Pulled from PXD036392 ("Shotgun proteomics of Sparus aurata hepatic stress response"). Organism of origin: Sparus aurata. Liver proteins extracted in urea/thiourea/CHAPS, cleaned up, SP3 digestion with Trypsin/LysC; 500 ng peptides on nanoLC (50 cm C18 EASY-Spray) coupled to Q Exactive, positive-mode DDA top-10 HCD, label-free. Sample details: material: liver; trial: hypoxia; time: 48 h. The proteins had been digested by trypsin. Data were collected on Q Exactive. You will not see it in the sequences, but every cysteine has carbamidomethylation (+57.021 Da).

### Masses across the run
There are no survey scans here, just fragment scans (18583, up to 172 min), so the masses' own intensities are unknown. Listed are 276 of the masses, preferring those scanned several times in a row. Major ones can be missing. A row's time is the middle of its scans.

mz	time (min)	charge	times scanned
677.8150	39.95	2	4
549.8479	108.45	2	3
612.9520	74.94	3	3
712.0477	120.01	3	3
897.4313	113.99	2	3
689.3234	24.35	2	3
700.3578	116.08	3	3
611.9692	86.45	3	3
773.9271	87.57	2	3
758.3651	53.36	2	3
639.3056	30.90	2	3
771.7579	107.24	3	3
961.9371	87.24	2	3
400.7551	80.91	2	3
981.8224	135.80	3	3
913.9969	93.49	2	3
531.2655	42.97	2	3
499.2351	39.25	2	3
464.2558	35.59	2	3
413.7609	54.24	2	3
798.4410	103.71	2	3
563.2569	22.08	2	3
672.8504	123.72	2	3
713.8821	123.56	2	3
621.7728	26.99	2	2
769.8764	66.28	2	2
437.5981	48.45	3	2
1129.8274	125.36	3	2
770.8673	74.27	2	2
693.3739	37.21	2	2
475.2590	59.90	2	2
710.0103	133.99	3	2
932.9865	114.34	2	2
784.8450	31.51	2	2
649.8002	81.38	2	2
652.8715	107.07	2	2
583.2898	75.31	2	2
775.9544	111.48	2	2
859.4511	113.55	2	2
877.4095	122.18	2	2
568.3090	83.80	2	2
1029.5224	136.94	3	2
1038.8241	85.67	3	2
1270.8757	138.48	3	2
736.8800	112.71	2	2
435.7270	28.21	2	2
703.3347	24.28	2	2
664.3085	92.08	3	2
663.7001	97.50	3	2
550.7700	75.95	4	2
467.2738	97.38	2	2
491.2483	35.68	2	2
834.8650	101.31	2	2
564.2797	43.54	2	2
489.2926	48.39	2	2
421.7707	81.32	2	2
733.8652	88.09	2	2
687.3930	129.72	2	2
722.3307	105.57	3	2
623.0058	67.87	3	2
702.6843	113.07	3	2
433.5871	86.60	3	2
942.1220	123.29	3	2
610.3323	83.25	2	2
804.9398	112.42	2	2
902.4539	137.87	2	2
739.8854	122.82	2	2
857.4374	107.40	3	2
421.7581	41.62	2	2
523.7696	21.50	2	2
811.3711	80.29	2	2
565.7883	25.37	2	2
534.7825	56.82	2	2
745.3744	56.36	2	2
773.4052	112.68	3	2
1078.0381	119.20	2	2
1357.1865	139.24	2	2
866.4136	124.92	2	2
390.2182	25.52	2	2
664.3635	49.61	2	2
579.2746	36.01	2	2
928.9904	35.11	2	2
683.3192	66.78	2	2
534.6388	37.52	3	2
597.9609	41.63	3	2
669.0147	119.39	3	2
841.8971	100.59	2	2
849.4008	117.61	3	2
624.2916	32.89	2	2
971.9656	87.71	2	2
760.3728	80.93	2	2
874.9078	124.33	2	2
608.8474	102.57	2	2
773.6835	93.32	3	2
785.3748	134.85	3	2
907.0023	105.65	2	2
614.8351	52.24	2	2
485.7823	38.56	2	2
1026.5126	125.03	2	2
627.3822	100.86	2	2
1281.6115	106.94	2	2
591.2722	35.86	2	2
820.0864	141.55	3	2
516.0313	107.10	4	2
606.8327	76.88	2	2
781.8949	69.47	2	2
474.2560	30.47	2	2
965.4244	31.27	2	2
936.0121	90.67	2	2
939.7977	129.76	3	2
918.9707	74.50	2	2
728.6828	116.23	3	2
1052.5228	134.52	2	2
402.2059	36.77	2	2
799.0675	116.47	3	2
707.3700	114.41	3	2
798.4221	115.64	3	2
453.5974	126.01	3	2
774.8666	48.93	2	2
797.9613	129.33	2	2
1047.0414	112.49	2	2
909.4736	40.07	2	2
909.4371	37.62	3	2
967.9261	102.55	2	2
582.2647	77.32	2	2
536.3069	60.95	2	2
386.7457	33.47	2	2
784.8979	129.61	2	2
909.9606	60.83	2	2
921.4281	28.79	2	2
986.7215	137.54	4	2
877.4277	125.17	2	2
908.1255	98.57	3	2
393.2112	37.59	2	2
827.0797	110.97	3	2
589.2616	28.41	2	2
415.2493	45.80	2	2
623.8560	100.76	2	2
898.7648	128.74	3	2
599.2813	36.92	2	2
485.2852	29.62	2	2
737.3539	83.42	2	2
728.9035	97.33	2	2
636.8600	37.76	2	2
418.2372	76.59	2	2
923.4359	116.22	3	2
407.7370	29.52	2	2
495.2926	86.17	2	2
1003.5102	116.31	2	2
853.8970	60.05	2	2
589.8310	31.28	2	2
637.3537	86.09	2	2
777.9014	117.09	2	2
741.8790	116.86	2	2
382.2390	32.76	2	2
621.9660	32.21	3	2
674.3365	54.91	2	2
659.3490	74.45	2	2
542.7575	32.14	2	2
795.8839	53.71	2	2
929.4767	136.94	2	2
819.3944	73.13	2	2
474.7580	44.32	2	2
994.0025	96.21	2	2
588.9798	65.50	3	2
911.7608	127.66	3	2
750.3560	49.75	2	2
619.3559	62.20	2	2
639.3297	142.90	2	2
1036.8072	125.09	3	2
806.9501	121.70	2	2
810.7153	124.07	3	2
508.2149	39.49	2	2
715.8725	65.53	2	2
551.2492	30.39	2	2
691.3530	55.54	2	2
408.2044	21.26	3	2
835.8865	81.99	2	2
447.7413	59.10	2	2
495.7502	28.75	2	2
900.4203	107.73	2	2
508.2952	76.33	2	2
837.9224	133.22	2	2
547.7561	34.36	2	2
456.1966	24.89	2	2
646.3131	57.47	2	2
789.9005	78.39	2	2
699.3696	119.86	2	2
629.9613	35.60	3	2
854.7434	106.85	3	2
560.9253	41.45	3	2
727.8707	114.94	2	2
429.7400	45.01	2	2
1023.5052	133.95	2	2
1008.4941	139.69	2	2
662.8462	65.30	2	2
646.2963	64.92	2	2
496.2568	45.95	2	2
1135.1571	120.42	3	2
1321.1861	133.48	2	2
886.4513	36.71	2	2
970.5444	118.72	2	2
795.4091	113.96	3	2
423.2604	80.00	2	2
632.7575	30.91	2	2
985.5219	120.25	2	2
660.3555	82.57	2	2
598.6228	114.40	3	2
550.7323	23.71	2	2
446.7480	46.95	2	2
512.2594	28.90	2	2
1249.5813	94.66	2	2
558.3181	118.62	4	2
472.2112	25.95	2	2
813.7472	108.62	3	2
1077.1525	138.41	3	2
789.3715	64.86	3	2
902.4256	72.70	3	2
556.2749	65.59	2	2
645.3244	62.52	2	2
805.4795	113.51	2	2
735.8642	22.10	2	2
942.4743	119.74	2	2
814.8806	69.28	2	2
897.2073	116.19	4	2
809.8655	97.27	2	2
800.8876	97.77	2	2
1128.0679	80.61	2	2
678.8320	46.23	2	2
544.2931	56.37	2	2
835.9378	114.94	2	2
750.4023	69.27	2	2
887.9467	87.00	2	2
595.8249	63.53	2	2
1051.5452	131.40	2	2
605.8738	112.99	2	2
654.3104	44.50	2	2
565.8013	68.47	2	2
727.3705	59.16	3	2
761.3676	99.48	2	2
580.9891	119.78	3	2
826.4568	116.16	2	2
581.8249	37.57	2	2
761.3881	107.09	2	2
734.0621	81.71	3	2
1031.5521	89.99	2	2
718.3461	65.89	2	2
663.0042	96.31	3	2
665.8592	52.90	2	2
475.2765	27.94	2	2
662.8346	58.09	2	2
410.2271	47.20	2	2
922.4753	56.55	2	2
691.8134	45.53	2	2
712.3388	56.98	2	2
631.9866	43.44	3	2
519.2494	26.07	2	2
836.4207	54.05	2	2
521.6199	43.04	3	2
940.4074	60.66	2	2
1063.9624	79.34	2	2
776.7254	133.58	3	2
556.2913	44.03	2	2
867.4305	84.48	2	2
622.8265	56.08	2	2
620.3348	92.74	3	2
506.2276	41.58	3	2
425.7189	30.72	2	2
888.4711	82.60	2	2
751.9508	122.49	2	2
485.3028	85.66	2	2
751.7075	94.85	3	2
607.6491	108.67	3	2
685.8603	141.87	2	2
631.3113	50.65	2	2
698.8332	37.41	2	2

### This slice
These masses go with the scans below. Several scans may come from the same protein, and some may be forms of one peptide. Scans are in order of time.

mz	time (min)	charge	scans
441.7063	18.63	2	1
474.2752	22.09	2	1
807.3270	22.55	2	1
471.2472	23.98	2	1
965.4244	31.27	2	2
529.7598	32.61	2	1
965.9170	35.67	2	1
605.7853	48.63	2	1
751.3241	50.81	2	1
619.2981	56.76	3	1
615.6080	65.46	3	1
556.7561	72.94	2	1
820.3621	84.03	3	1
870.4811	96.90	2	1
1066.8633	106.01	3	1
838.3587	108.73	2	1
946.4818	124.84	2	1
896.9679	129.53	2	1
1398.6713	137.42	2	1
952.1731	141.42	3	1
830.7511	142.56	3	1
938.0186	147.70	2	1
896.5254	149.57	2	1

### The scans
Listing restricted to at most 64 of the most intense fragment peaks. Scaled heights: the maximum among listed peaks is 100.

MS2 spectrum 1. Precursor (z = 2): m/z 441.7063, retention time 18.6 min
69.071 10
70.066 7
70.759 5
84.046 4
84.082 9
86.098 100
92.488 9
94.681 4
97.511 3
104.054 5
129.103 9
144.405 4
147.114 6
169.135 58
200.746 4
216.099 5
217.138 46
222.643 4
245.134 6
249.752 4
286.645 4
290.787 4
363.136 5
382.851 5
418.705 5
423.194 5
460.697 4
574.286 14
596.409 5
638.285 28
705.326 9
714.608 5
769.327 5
Leading candidate: IMSQM(+15.99)EK, 0.95
What each peak is: 84.046 (imm(E-H2O)), 84.082 (imm(K-NH3)), 86.098 (imm(L/I)), 104.054 (imm(M)), 129.103 (y1-H2O), 147.114 (y1), 216.099 (int. SQ), 217.138 (a2), 245.134 (b2), 363.136 (int. SQM(+15.99)), 423.194 (y3), 574.286 (y5-CH4SO), 638.285 (y5), 705.326 (y6-CH4SO), 769.327 (y6)

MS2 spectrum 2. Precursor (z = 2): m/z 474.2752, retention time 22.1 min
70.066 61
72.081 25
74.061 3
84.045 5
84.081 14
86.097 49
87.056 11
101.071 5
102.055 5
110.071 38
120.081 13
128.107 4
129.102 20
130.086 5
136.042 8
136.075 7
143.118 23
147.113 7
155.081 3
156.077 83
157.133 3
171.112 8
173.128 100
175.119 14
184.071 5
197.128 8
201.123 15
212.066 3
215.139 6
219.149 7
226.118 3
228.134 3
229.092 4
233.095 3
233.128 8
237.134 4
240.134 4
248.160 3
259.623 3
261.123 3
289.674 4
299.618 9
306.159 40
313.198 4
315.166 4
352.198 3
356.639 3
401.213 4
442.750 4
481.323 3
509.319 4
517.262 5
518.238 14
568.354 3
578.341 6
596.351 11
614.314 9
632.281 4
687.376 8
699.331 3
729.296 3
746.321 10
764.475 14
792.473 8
Leading candidate: RGVPVSPVH, 0.98
What each peak is: 70.066 (imm(P)), 72.081 (imm(V)), 110.071 (imm(H)), 156.077 (y1), 237.134 (y2-H2O), 289.674 (b6-H2O^2+), 313.198 (b3), 352.198 (y3), 481.323 (a5), 509.319 (b5), 568.354 (a6), 578.341 (b6-H2O), 596.351 (b6), 764.475 (a8), 792.473 (b8)
Further peaks fit a co-eluting peptide: SINNPDMR (2+), giving 175.119 (y1), 201.123 (b2), 306.159 (y2), 315.166 (b3), 518.238 (y4), 632.281 (y5), 746.321 (y6)

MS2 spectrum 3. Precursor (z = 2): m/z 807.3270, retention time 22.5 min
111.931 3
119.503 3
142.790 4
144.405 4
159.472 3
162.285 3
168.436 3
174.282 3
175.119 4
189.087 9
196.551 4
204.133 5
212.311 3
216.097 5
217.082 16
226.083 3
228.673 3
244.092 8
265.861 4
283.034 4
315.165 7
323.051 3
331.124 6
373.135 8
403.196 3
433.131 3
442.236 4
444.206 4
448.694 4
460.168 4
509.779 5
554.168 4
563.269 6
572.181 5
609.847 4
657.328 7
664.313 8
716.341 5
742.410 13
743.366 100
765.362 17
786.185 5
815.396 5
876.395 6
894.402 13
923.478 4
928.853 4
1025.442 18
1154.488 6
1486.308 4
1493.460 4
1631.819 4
Leading candidate: SENEEMETTTEEGK, 0.99
What each peak is: 189.087 (a2), 204.133 (y2), 217.082 (b2), 315.165 (y3-H2O), 331.124 (b3), 373.135 (int. ENE), 444.206 (y4-H2O), 460.168 (b4), 563.269 (y5), 572.181 (b5-NH3), 664.313 (y6), 765.362 (y7), 876.395 (y8-H2O), 894.402 (y8), 1025.442 (y9), 1154.488 (y10)

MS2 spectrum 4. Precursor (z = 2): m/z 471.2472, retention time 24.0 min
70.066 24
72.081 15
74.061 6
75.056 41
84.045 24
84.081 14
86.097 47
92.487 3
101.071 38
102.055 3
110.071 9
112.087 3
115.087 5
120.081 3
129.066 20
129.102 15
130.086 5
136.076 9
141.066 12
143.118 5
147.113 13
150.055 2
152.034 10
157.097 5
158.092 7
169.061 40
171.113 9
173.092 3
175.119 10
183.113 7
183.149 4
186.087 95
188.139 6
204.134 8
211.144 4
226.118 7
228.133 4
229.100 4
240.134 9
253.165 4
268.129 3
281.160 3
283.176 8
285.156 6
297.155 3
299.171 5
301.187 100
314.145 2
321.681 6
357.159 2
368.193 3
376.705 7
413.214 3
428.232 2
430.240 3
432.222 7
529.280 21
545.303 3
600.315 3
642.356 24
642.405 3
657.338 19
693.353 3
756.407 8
Leading candidate: GQVGAPMPGK, 0.99
What each peak is: 70.066 (imm(P)), 72.081 (imm(V)), 84.045 (imm(Q-NH3)), 84.081 (imm(K-NH3)), 101.071 (imm(Q)), 129.066 (int. GA), 129.102 (y1-H2O), 130.086 (y1-NH3), 147.113 (y1), 157.097 (int. VG), 158.092 (a2), 169.061 (b2-NH3), 186.087 (b2), 204.134 (y2), 226.118 (int. GAP), 228.133 (int. QV), 229.100 (int. PM), 268.129 (b3-NH3), 283.176 (y3-H2O), 285.156 (b3), 301.187 (y3), 357.159 (int. GAPM), 413.214 (b5), 529.280 (y5), 600.315 (y6), 657.338 (y7), 756.407 (y8)

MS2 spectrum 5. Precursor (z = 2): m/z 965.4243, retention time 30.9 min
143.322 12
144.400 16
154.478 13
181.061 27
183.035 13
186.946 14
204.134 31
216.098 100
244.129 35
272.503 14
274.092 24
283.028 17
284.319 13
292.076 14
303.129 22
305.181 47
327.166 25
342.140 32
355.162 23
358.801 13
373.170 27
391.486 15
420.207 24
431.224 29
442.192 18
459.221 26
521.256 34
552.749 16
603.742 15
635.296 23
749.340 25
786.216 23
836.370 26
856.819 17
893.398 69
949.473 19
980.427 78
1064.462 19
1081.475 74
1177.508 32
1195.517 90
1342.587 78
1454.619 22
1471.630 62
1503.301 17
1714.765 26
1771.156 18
Leading candidate: SQSGVEFNTSGSNNTDTGK, 0.99
What each peak is: 204.134 (y2), 216.098 (b2), 244.129 (int. SGV), 303.129 (b3), 305.181 (y3), 342.140 (b4-H2O), 373.170 (int. SGVE), 420.207 (y4), 431.224 (a5), 442.192 (b5-NH3), 459.221 (b5), 521.256 (y5), 635.296 (y6), 749.340 (y7), 836.370 (y8), 893.398 (y9), 980.427 (y10), 1081.475 (y11), 1177.508 (y12-H2O), 1195.517 (y12), 1342.587 (y13), 1471.630 (y14), 1714.765 (y17)

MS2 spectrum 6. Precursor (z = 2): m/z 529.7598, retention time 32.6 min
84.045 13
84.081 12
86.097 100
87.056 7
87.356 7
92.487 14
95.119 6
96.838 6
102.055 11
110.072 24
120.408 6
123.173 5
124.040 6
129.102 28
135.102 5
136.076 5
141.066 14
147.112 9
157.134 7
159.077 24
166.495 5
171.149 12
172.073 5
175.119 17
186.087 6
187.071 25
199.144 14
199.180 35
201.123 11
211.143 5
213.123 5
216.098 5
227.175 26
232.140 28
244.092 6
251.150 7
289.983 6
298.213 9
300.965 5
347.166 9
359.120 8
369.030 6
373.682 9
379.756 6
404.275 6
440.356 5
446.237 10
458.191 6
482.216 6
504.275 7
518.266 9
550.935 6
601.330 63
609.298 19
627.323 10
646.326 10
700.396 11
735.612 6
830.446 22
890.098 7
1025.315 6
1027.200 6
Leading candidate: GEGDVPESIR, 0.99
What each peak is: 84.045 (imm(E-H2O)), 86.097 (imm(L/I)), 102.055 (imm(E)), 159.077 (a2), 175.119 (y1), 187.071 (b2), 216.098 (a3), 244.092 (b3), 359.120 (b4), 458.191 (b5), 504.275 (y4), 601.330 (y5), 700.396 (y6)

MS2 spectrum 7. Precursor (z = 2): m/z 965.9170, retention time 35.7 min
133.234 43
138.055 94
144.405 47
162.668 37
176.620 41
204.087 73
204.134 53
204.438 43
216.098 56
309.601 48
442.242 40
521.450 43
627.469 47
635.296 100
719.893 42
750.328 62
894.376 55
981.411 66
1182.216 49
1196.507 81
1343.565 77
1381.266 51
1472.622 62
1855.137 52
Compared with scan 5, the neutral mass is about 0.99 Da heavier. The peaks in common include scan 5's b2, y2 and y6. Shifted by that mass: that scan's y7 to 750.328, y9 to 894.376, y10 to 981.411, y12 to 1196.507, y13 to 1343.565.
Leading candidate: SQSGVEFNTSGSN(+0.98)NTDTGK, 0.95
What each peak is: 204.134 (y2), 216.098 (b2), 635.296 (y6), 750.328 (y7), 894.376 (y9), 981.411 (y10), 1196.507 (y12), 1343.565 (y13), 1472.622 (y14)

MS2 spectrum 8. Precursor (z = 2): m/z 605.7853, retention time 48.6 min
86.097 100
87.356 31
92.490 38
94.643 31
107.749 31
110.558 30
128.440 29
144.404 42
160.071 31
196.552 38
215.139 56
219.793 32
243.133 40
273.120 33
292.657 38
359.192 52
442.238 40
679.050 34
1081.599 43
Leading candidate: LEDYAPYPDK, 0.60
What each peak is: 86.097 (imm(L/I)), 215.139 (a2), 243.133 (b2), 359.192 (y3)

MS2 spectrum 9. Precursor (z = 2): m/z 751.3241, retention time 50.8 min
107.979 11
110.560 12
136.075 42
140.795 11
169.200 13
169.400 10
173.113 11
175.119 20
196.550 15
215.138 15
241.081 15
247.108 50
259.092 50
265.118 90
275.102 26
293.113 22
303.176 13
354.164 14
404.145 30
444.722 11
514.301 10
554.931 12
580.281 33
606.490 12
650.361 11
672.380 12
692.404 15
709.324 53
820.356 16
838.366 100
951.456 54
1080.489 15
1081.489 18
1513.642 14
Leading candidate: EYEELEENYQR, 0.99
What each peak is: 136.075 (imm(Y)), 175.119 (y1), 241.081 (int. EE-H2O), 259.092 (int. EE), 265.118 (a2), 275.102 (b2-H2O), 293.113 (b2), 303.176 (y2), 404.145 (b3-H2O), 580.281 (y4), 709.324 (y5), 820.356 (y6-H2O), 838.366 (y6), 951.456 (y7), 1080.489 (y8), 1081.489 (y8 M+1)

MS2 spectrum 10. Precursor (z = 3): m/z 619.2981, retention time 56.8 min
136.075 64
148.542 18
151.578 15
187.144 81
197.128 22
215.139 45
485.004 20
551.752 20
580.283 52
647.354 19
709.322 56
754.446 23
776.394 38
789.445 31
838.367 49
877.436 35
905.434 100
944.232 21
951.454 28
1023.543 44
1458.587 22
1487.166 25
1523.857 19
Compared with scan 9, the neutral mass is about 354.24 Da heavier. The peaks in common include scan 9's y4, y5, y6 and y7. Moved by the same mass: that scan's b2 to 647.354 (b5 here).
Leading candidate: VVREYEELEENYQR, 0.90
What each peak is: 136.075 (imm(Y)), 580.283 (y4), 647.354 (b5), 709.322 (y5), 776.394 (b6), 838.367 (y6), 877.436 (a7), 905.434 (b7), 951.454 (y7)

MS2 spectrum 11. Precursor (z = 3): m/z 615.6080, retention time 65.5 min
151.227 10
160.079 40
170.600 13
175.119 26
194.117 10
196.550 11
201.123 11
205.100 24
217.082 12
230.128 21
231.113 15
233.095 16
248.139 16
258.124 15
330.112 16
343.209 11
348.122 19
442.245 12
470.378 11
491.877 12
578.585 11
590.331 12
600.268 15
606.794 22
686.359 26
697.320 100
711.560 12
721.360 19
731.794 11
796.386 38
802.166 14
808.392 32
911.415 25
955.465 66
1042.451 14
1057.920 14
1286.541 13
Leading candidate: MTDIVDQMDVPQHCR, 0.99
What each peak is: 175.119 (y1), 205.100 (a2), 233.095 (b2), 330.112 (b3-H2O), 348.122 (b3), 600.268 (y4), 697.320 (y5), 796.386 (y6), 911.415 (y7), 1042.451 (y8)

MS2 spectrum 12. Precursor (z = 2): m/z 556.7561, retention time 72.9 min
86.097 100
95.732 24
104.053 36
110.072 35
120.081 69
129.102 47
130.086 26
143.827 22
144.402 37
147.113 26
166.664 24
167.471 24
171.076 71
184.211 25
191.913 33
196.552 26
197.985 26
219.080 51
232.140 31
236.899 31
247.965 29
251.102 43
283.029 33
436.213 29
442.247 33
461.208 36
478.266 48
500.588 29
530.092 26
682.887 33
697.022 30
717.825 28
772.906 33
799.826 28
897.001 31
Leading candidate: no reliable match

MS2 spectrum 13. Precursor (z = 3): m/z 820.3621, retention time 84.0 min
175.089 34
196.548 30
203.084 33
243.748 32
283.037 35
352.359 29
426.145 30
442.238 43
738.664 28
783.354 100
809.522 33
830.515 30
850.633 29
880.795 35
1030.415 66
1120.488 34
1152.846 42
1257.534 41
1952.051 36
Leading candidate: MAENSGADALELNLSCPHGMGER, 0.60
What each peak is: 175.089 (a2), 203.084 (b2), 783.354 (y7), 1030.415 (y9), 1120.488 (y21-NH3^2+), 1257.534 (y11)

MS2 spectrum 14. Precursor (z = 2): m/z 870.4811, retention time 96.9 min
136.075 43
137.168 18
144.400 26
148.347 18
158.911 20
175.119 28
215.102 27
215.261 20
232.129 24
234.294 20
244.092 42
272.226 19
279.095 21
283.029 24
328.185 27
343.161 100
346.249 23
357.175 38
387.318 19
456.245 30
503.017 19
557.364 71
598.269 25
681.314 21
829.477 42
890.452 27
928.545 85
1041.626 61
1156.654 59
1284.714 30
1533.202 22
Leading candidate: VDQIQDIVTGNPTVIK, 0.99
What each peak is: 215.102 (b2), 244.092 (int. DQ), 328.185 (int. DIV), 343.161 (b3), 357.175 (int. DQI), 456.245 (b4), 557.364 (y5), 681.314 (b6-H2O), 829.477 (y8), 928.545 (y9), 1041.626 (y10), 1156.654 (y11), 1284.714 (y12)

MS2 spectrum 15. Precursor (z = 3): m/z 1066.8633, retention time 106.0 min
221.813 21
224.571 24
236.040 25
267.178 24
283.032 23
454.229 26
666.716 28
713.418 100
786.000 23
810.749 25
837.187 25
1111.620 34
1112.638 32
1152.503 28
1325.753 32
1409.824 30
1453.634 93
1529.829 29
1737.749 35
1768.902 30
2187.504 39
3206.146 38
Leading candidate: TGVIDHHNYDVSDPGEHTLIVADPENLLK, 0.60
What each peak is: 454.229 (int. PENL), 713.418 (y6), 1111.620 (y10), 1152.503 (b10), 1325.753 (y12), 1453.634 (b13)

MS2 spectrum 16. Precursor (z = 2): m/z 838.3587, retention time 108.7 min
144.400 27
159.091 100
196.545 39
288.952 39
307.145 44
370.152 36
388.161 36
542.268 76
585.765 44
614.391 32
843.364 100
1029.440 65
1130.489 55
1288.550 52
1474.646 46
Leading candidate: NSWGTTWGEDGYFR, 0.90
What each peak is: 159.091 (imm(W)), 370.152 (b3-H2O), 388.161 (b3), 542.268 (y4), 843.364 (y7), 1029.440 (y8), 1130.489 (y9), 1288.550 (y11), 1474.646 (y12)

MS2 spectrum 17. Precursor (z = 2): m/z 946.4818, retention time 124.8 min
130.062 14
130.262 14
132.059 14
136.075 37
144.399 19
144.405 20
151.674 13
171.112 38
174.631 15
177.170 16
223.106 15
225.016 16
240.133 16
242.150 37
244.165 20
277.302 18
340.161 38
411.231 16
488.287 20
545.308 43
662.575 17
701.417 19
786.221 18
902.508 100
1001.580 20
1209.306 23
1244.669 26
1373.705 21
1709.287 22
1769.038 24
Leading candidate: AVAYNEQDVPFLGPFPK, 0.99
What each peak is: 136.075 (imm(Y)), 171.112 (b2), 242.150 (b3), 244.165 (y2), 488.287 (y4), 545.308 (y5), 902.508 (y8), 1001.580 (y9), 1244.669 (y11), 1373.705 (y12)

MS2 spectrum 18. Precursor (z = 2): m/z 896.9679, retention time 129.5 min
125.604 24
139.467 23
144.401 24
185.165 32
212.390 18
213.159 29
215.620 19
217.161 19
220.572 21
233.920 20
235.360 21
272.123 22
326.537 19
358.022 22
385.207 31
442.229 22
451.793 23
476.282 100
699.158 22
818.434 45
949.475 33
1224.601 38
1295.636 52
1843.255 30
Leading candidate: IVGDLAQFMVQN(+0.98)SLTR, 0.90
What each peak is: 185.165 (a2), 213.159 (b2), 272.123 (int. VGD), 385.207 (b4), 476.282 (y4), 818.434 (y7), 949.475 (y8), 1224.601 (y10), 1295.636 (y11)

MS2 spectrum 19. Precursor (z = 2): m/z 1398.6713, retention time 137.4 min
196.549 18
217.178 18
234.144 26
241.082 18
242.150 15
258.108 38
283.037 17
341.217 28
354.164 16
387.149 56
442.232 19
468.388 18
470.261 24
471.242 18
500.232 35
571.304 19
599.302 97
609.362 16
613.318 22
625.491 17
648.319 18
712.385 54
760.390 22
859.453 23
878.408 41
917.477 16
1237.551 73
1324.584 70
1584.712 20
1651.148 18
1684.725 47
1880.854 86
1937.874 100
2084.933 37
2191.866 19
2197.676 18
Leading candidate: VIQEEIFGPVTCVSPFDTEDEAVSK, 0.99
What each peak is: 234.144 (y2), 242.150 (int. IQ), 258.108 (int. QE), 341.217 (b3), 387.149 (int. QEE), 470.261 (b4), 500.232 (int. IQEE), 571.304 (a5), 599.302 (b5), 648.319 (y6), 712.385 (b6), 859.453 (b7), 878.408 (y8), 1237.551 (y11), 1324.584 (y12), 1684.725 (y15), 1880.854 (y17), 1937.874 (y18), 2084.933 (y19)

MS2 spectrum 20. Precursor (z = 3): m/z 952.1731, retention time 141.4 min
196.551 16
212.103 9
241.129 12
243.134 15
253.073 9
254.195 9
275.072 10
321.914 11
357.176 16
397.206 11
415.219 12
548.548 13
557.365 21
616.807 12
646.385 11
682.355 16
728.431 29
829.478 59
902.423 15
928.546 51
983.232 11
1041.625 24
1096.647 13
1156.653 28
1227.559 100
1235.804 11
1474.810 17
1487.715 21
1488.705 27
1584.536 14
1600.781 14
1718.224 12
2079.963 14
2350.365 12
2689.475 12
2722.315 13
Relative to scan 14, this peptide measures about 1114.55 Da heavier. Shared peaks include scan 14's y5, y8, y9, y10 and y11.
Leading candidate: TALEEEINSKVDQIQDIVTGNPTVIK, 0.90
What each peak is: 357.176 (int. EIN), 397.206 (b4-H2O), 415.219 (b4), 557.365 (y5), 728.431 (y7), 829.478 (y8), 928.546 (y9), 1041.625 (y10), 1156.653 (y11)

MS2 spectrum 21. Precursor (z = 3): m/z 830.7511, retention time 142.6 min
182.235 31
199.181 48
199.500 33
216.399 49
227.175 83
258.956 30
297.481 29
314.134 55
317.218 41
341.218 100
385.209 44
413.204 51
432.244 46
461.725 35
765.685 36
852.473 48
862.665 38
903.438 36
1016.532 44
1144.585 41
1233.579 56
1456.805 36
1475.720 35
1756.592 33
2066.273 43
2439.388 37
Leading candidate: IINVPTDVYELGCIQDVEDGLK, 0.90
What each peak is: 199.181 (a2), 227.175 (b2), 314.134 (int. PTD), 317.218 (y3), 341.218 (b3), 413.204 (int. VPTD), 432.244 (y4), 852.473 (b8), 903.438 (y8), 1016.532 (y9), 1144.585 (b10), 1233.579 (y11), 1475.720 (y13)

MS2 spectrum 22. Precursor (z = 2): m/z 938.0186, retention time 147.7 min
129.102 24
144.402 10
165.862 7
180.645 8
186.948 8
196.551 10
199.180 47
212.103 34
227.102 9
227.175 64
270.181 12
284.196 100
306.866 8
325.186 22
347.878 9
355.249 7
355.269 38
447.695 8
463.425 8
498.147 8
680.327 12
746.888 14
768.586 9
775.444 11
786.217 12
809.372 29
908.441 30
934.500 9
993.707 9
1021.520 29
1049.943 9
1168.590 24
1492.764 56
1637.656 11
Leading candidate: LLGVPNLFLVETVDSMK, 0.99
What each peak is: 129.102 (y1-H2O), 199.180 (a2), 212.103 (int. PN), 227.175 (b2), 270.181 (int. LGV), 284.196 (b3), 325.186 (int. PNL), 680.327 (y6), 746.888 (y13^2+), 809.372 (y7), 908.441 (y8), 1021.520 (y9), 1168.590 (y10), 1492.764 (y13)

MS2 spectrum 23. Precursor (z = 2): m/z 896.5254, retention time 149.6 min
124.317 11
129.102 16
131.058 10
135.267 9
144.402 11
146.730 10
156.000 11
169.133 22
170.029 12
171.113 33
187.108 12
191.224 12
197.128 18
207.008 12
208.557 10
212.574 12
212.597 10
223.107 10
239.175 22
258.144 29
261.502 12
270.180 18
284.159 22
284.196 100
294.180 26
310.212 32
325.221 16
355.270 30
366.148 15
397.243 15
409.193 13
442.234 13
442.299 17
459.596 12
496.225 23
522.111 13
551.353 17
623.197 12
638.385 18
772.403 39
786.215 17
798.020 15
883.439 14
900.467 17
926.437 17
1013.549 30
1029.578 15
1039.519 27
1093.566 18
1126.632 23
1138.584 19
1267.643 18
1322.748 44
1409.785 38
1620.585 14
Leading candidate: LGLVSPVILQSMFIFK, 0.99
What each peak is: 129.102 (y1-H2O), 171.113 (b2), 270.180 (int. GLV), 284.159 (int. VSP), 284.196 (b3), 294.180 (y2), 310.212 (int. PVI), 366.148 (int. SMF), 397.243 (int. LVSP), 551.353 (int. PVILQ), 638.385 (int. PVILQS), 772.403 (y6), 883.439 (y7-NH3), 900.467 (y7), 1013.549 (y8), 1126.632 (y9), 1322.748 (y11), 1409.785 (y12)
Further peaks fit a co-eluting peptide: FEALAAHDALVELSGALNTVAVSMMK (3+), giving 409.193 (y3), 496.225 (y4), 926.437 (b9), 1039.519 (b10), 1093.566 (y10), 1138.584 (b11)

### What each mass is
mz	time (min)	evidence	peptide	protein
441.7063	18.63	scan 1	IMSQM(+15.99)EK	GOT1
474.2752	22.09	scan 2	RGVPVSPVH	DPYD
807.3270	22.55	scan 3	SENEEMETTTEEGK	HSPA4
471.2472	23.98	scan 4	GQVGAPMPGK	Pyruvate carboxylase (A0A671YZ76)
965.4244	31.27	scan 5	SQSGVEFNTSGSNNTDTGK	vdac3
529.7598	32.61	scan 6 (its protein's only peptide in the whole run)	GEGDVPESIR	GALE (rests on one peptide)
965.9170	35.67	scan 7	SQSGVEFNTSGSN(+0.98)NTDTGK	vdac3
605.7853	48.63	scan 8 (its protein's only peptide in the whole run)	LEDYAPYPDK (uncertain)	NDUFB8, if the peptide is right (rests on one peptide)
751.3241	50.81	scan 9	EYEELEENYQR	Pyruvate carboxylase (A0A671YZ76)
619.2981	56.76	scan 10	VVREYEELEENYQR	Pyruvate carboxylase (A0A671YZ76)
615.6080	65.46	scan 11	MTDIVDQMDVPQHCR	PHYHD1
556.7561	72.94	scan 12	unlabelled	-
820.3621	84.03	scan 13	MAENSGADALELNLSCPHGMGER (uncertain)	DPYD, if the peptide is right
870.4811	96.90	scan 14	VDQIQDIVTGNPTVIK	IQGAP2
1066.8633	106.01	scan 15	TGVIDHHNYDVSDPGEHTLIVADPENLLK (uncertain)	DDOST, if the peptide is right
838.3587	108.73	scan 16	NSWGTTWGEDGYFR	CTSC
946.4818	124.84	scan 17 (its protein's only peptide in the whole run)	AVAYNEQDVPFLGPFPK	SIAE (rests on one peptide)
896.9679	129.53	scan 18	IVGDLAQFMVQN(+0.98)SLTR	Pyruvate carboxylase (A0A671YZ76)
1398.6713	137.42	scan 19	VIQEEIFGPVTCVSPFDTEDEAVSK	ALDH8A1
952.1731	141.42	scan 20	TALEEEINSKVDQIQDIVTGNPTVIK	IQGAP2
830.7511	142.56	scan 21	IINVPTDVYELGCIQDVEDGLK	ACACA
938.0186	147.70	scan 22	LLGVPNLFLVETVDSMK	PLPBP
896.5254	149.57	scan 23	LGLVSPVILQSMFIFK	PHYHD1

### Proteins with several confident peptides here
- Scans 4, 9, 10 and 18: 4 peptides of Pyruvate carboxylase (PC, A0A671YZ76). These scans cover residues 213-226, 920-935 and 1117-1126 of its 1186 residues.
- Scans 11 and 23: 2 peptides of Phytanoyl-CoA dioxygenase domain-containing protein 1 (PHYHD1, A0A671W6S3). These scans cover residues 50-64 and 144-159 of its 302 residues.
- Scans 14 and 20: 2 peptides of IQ motif containing GTPase activating protein 2 (IQGAP2, A0A671TM12). These scans cover residues 1030-1055 of its 1662 residues.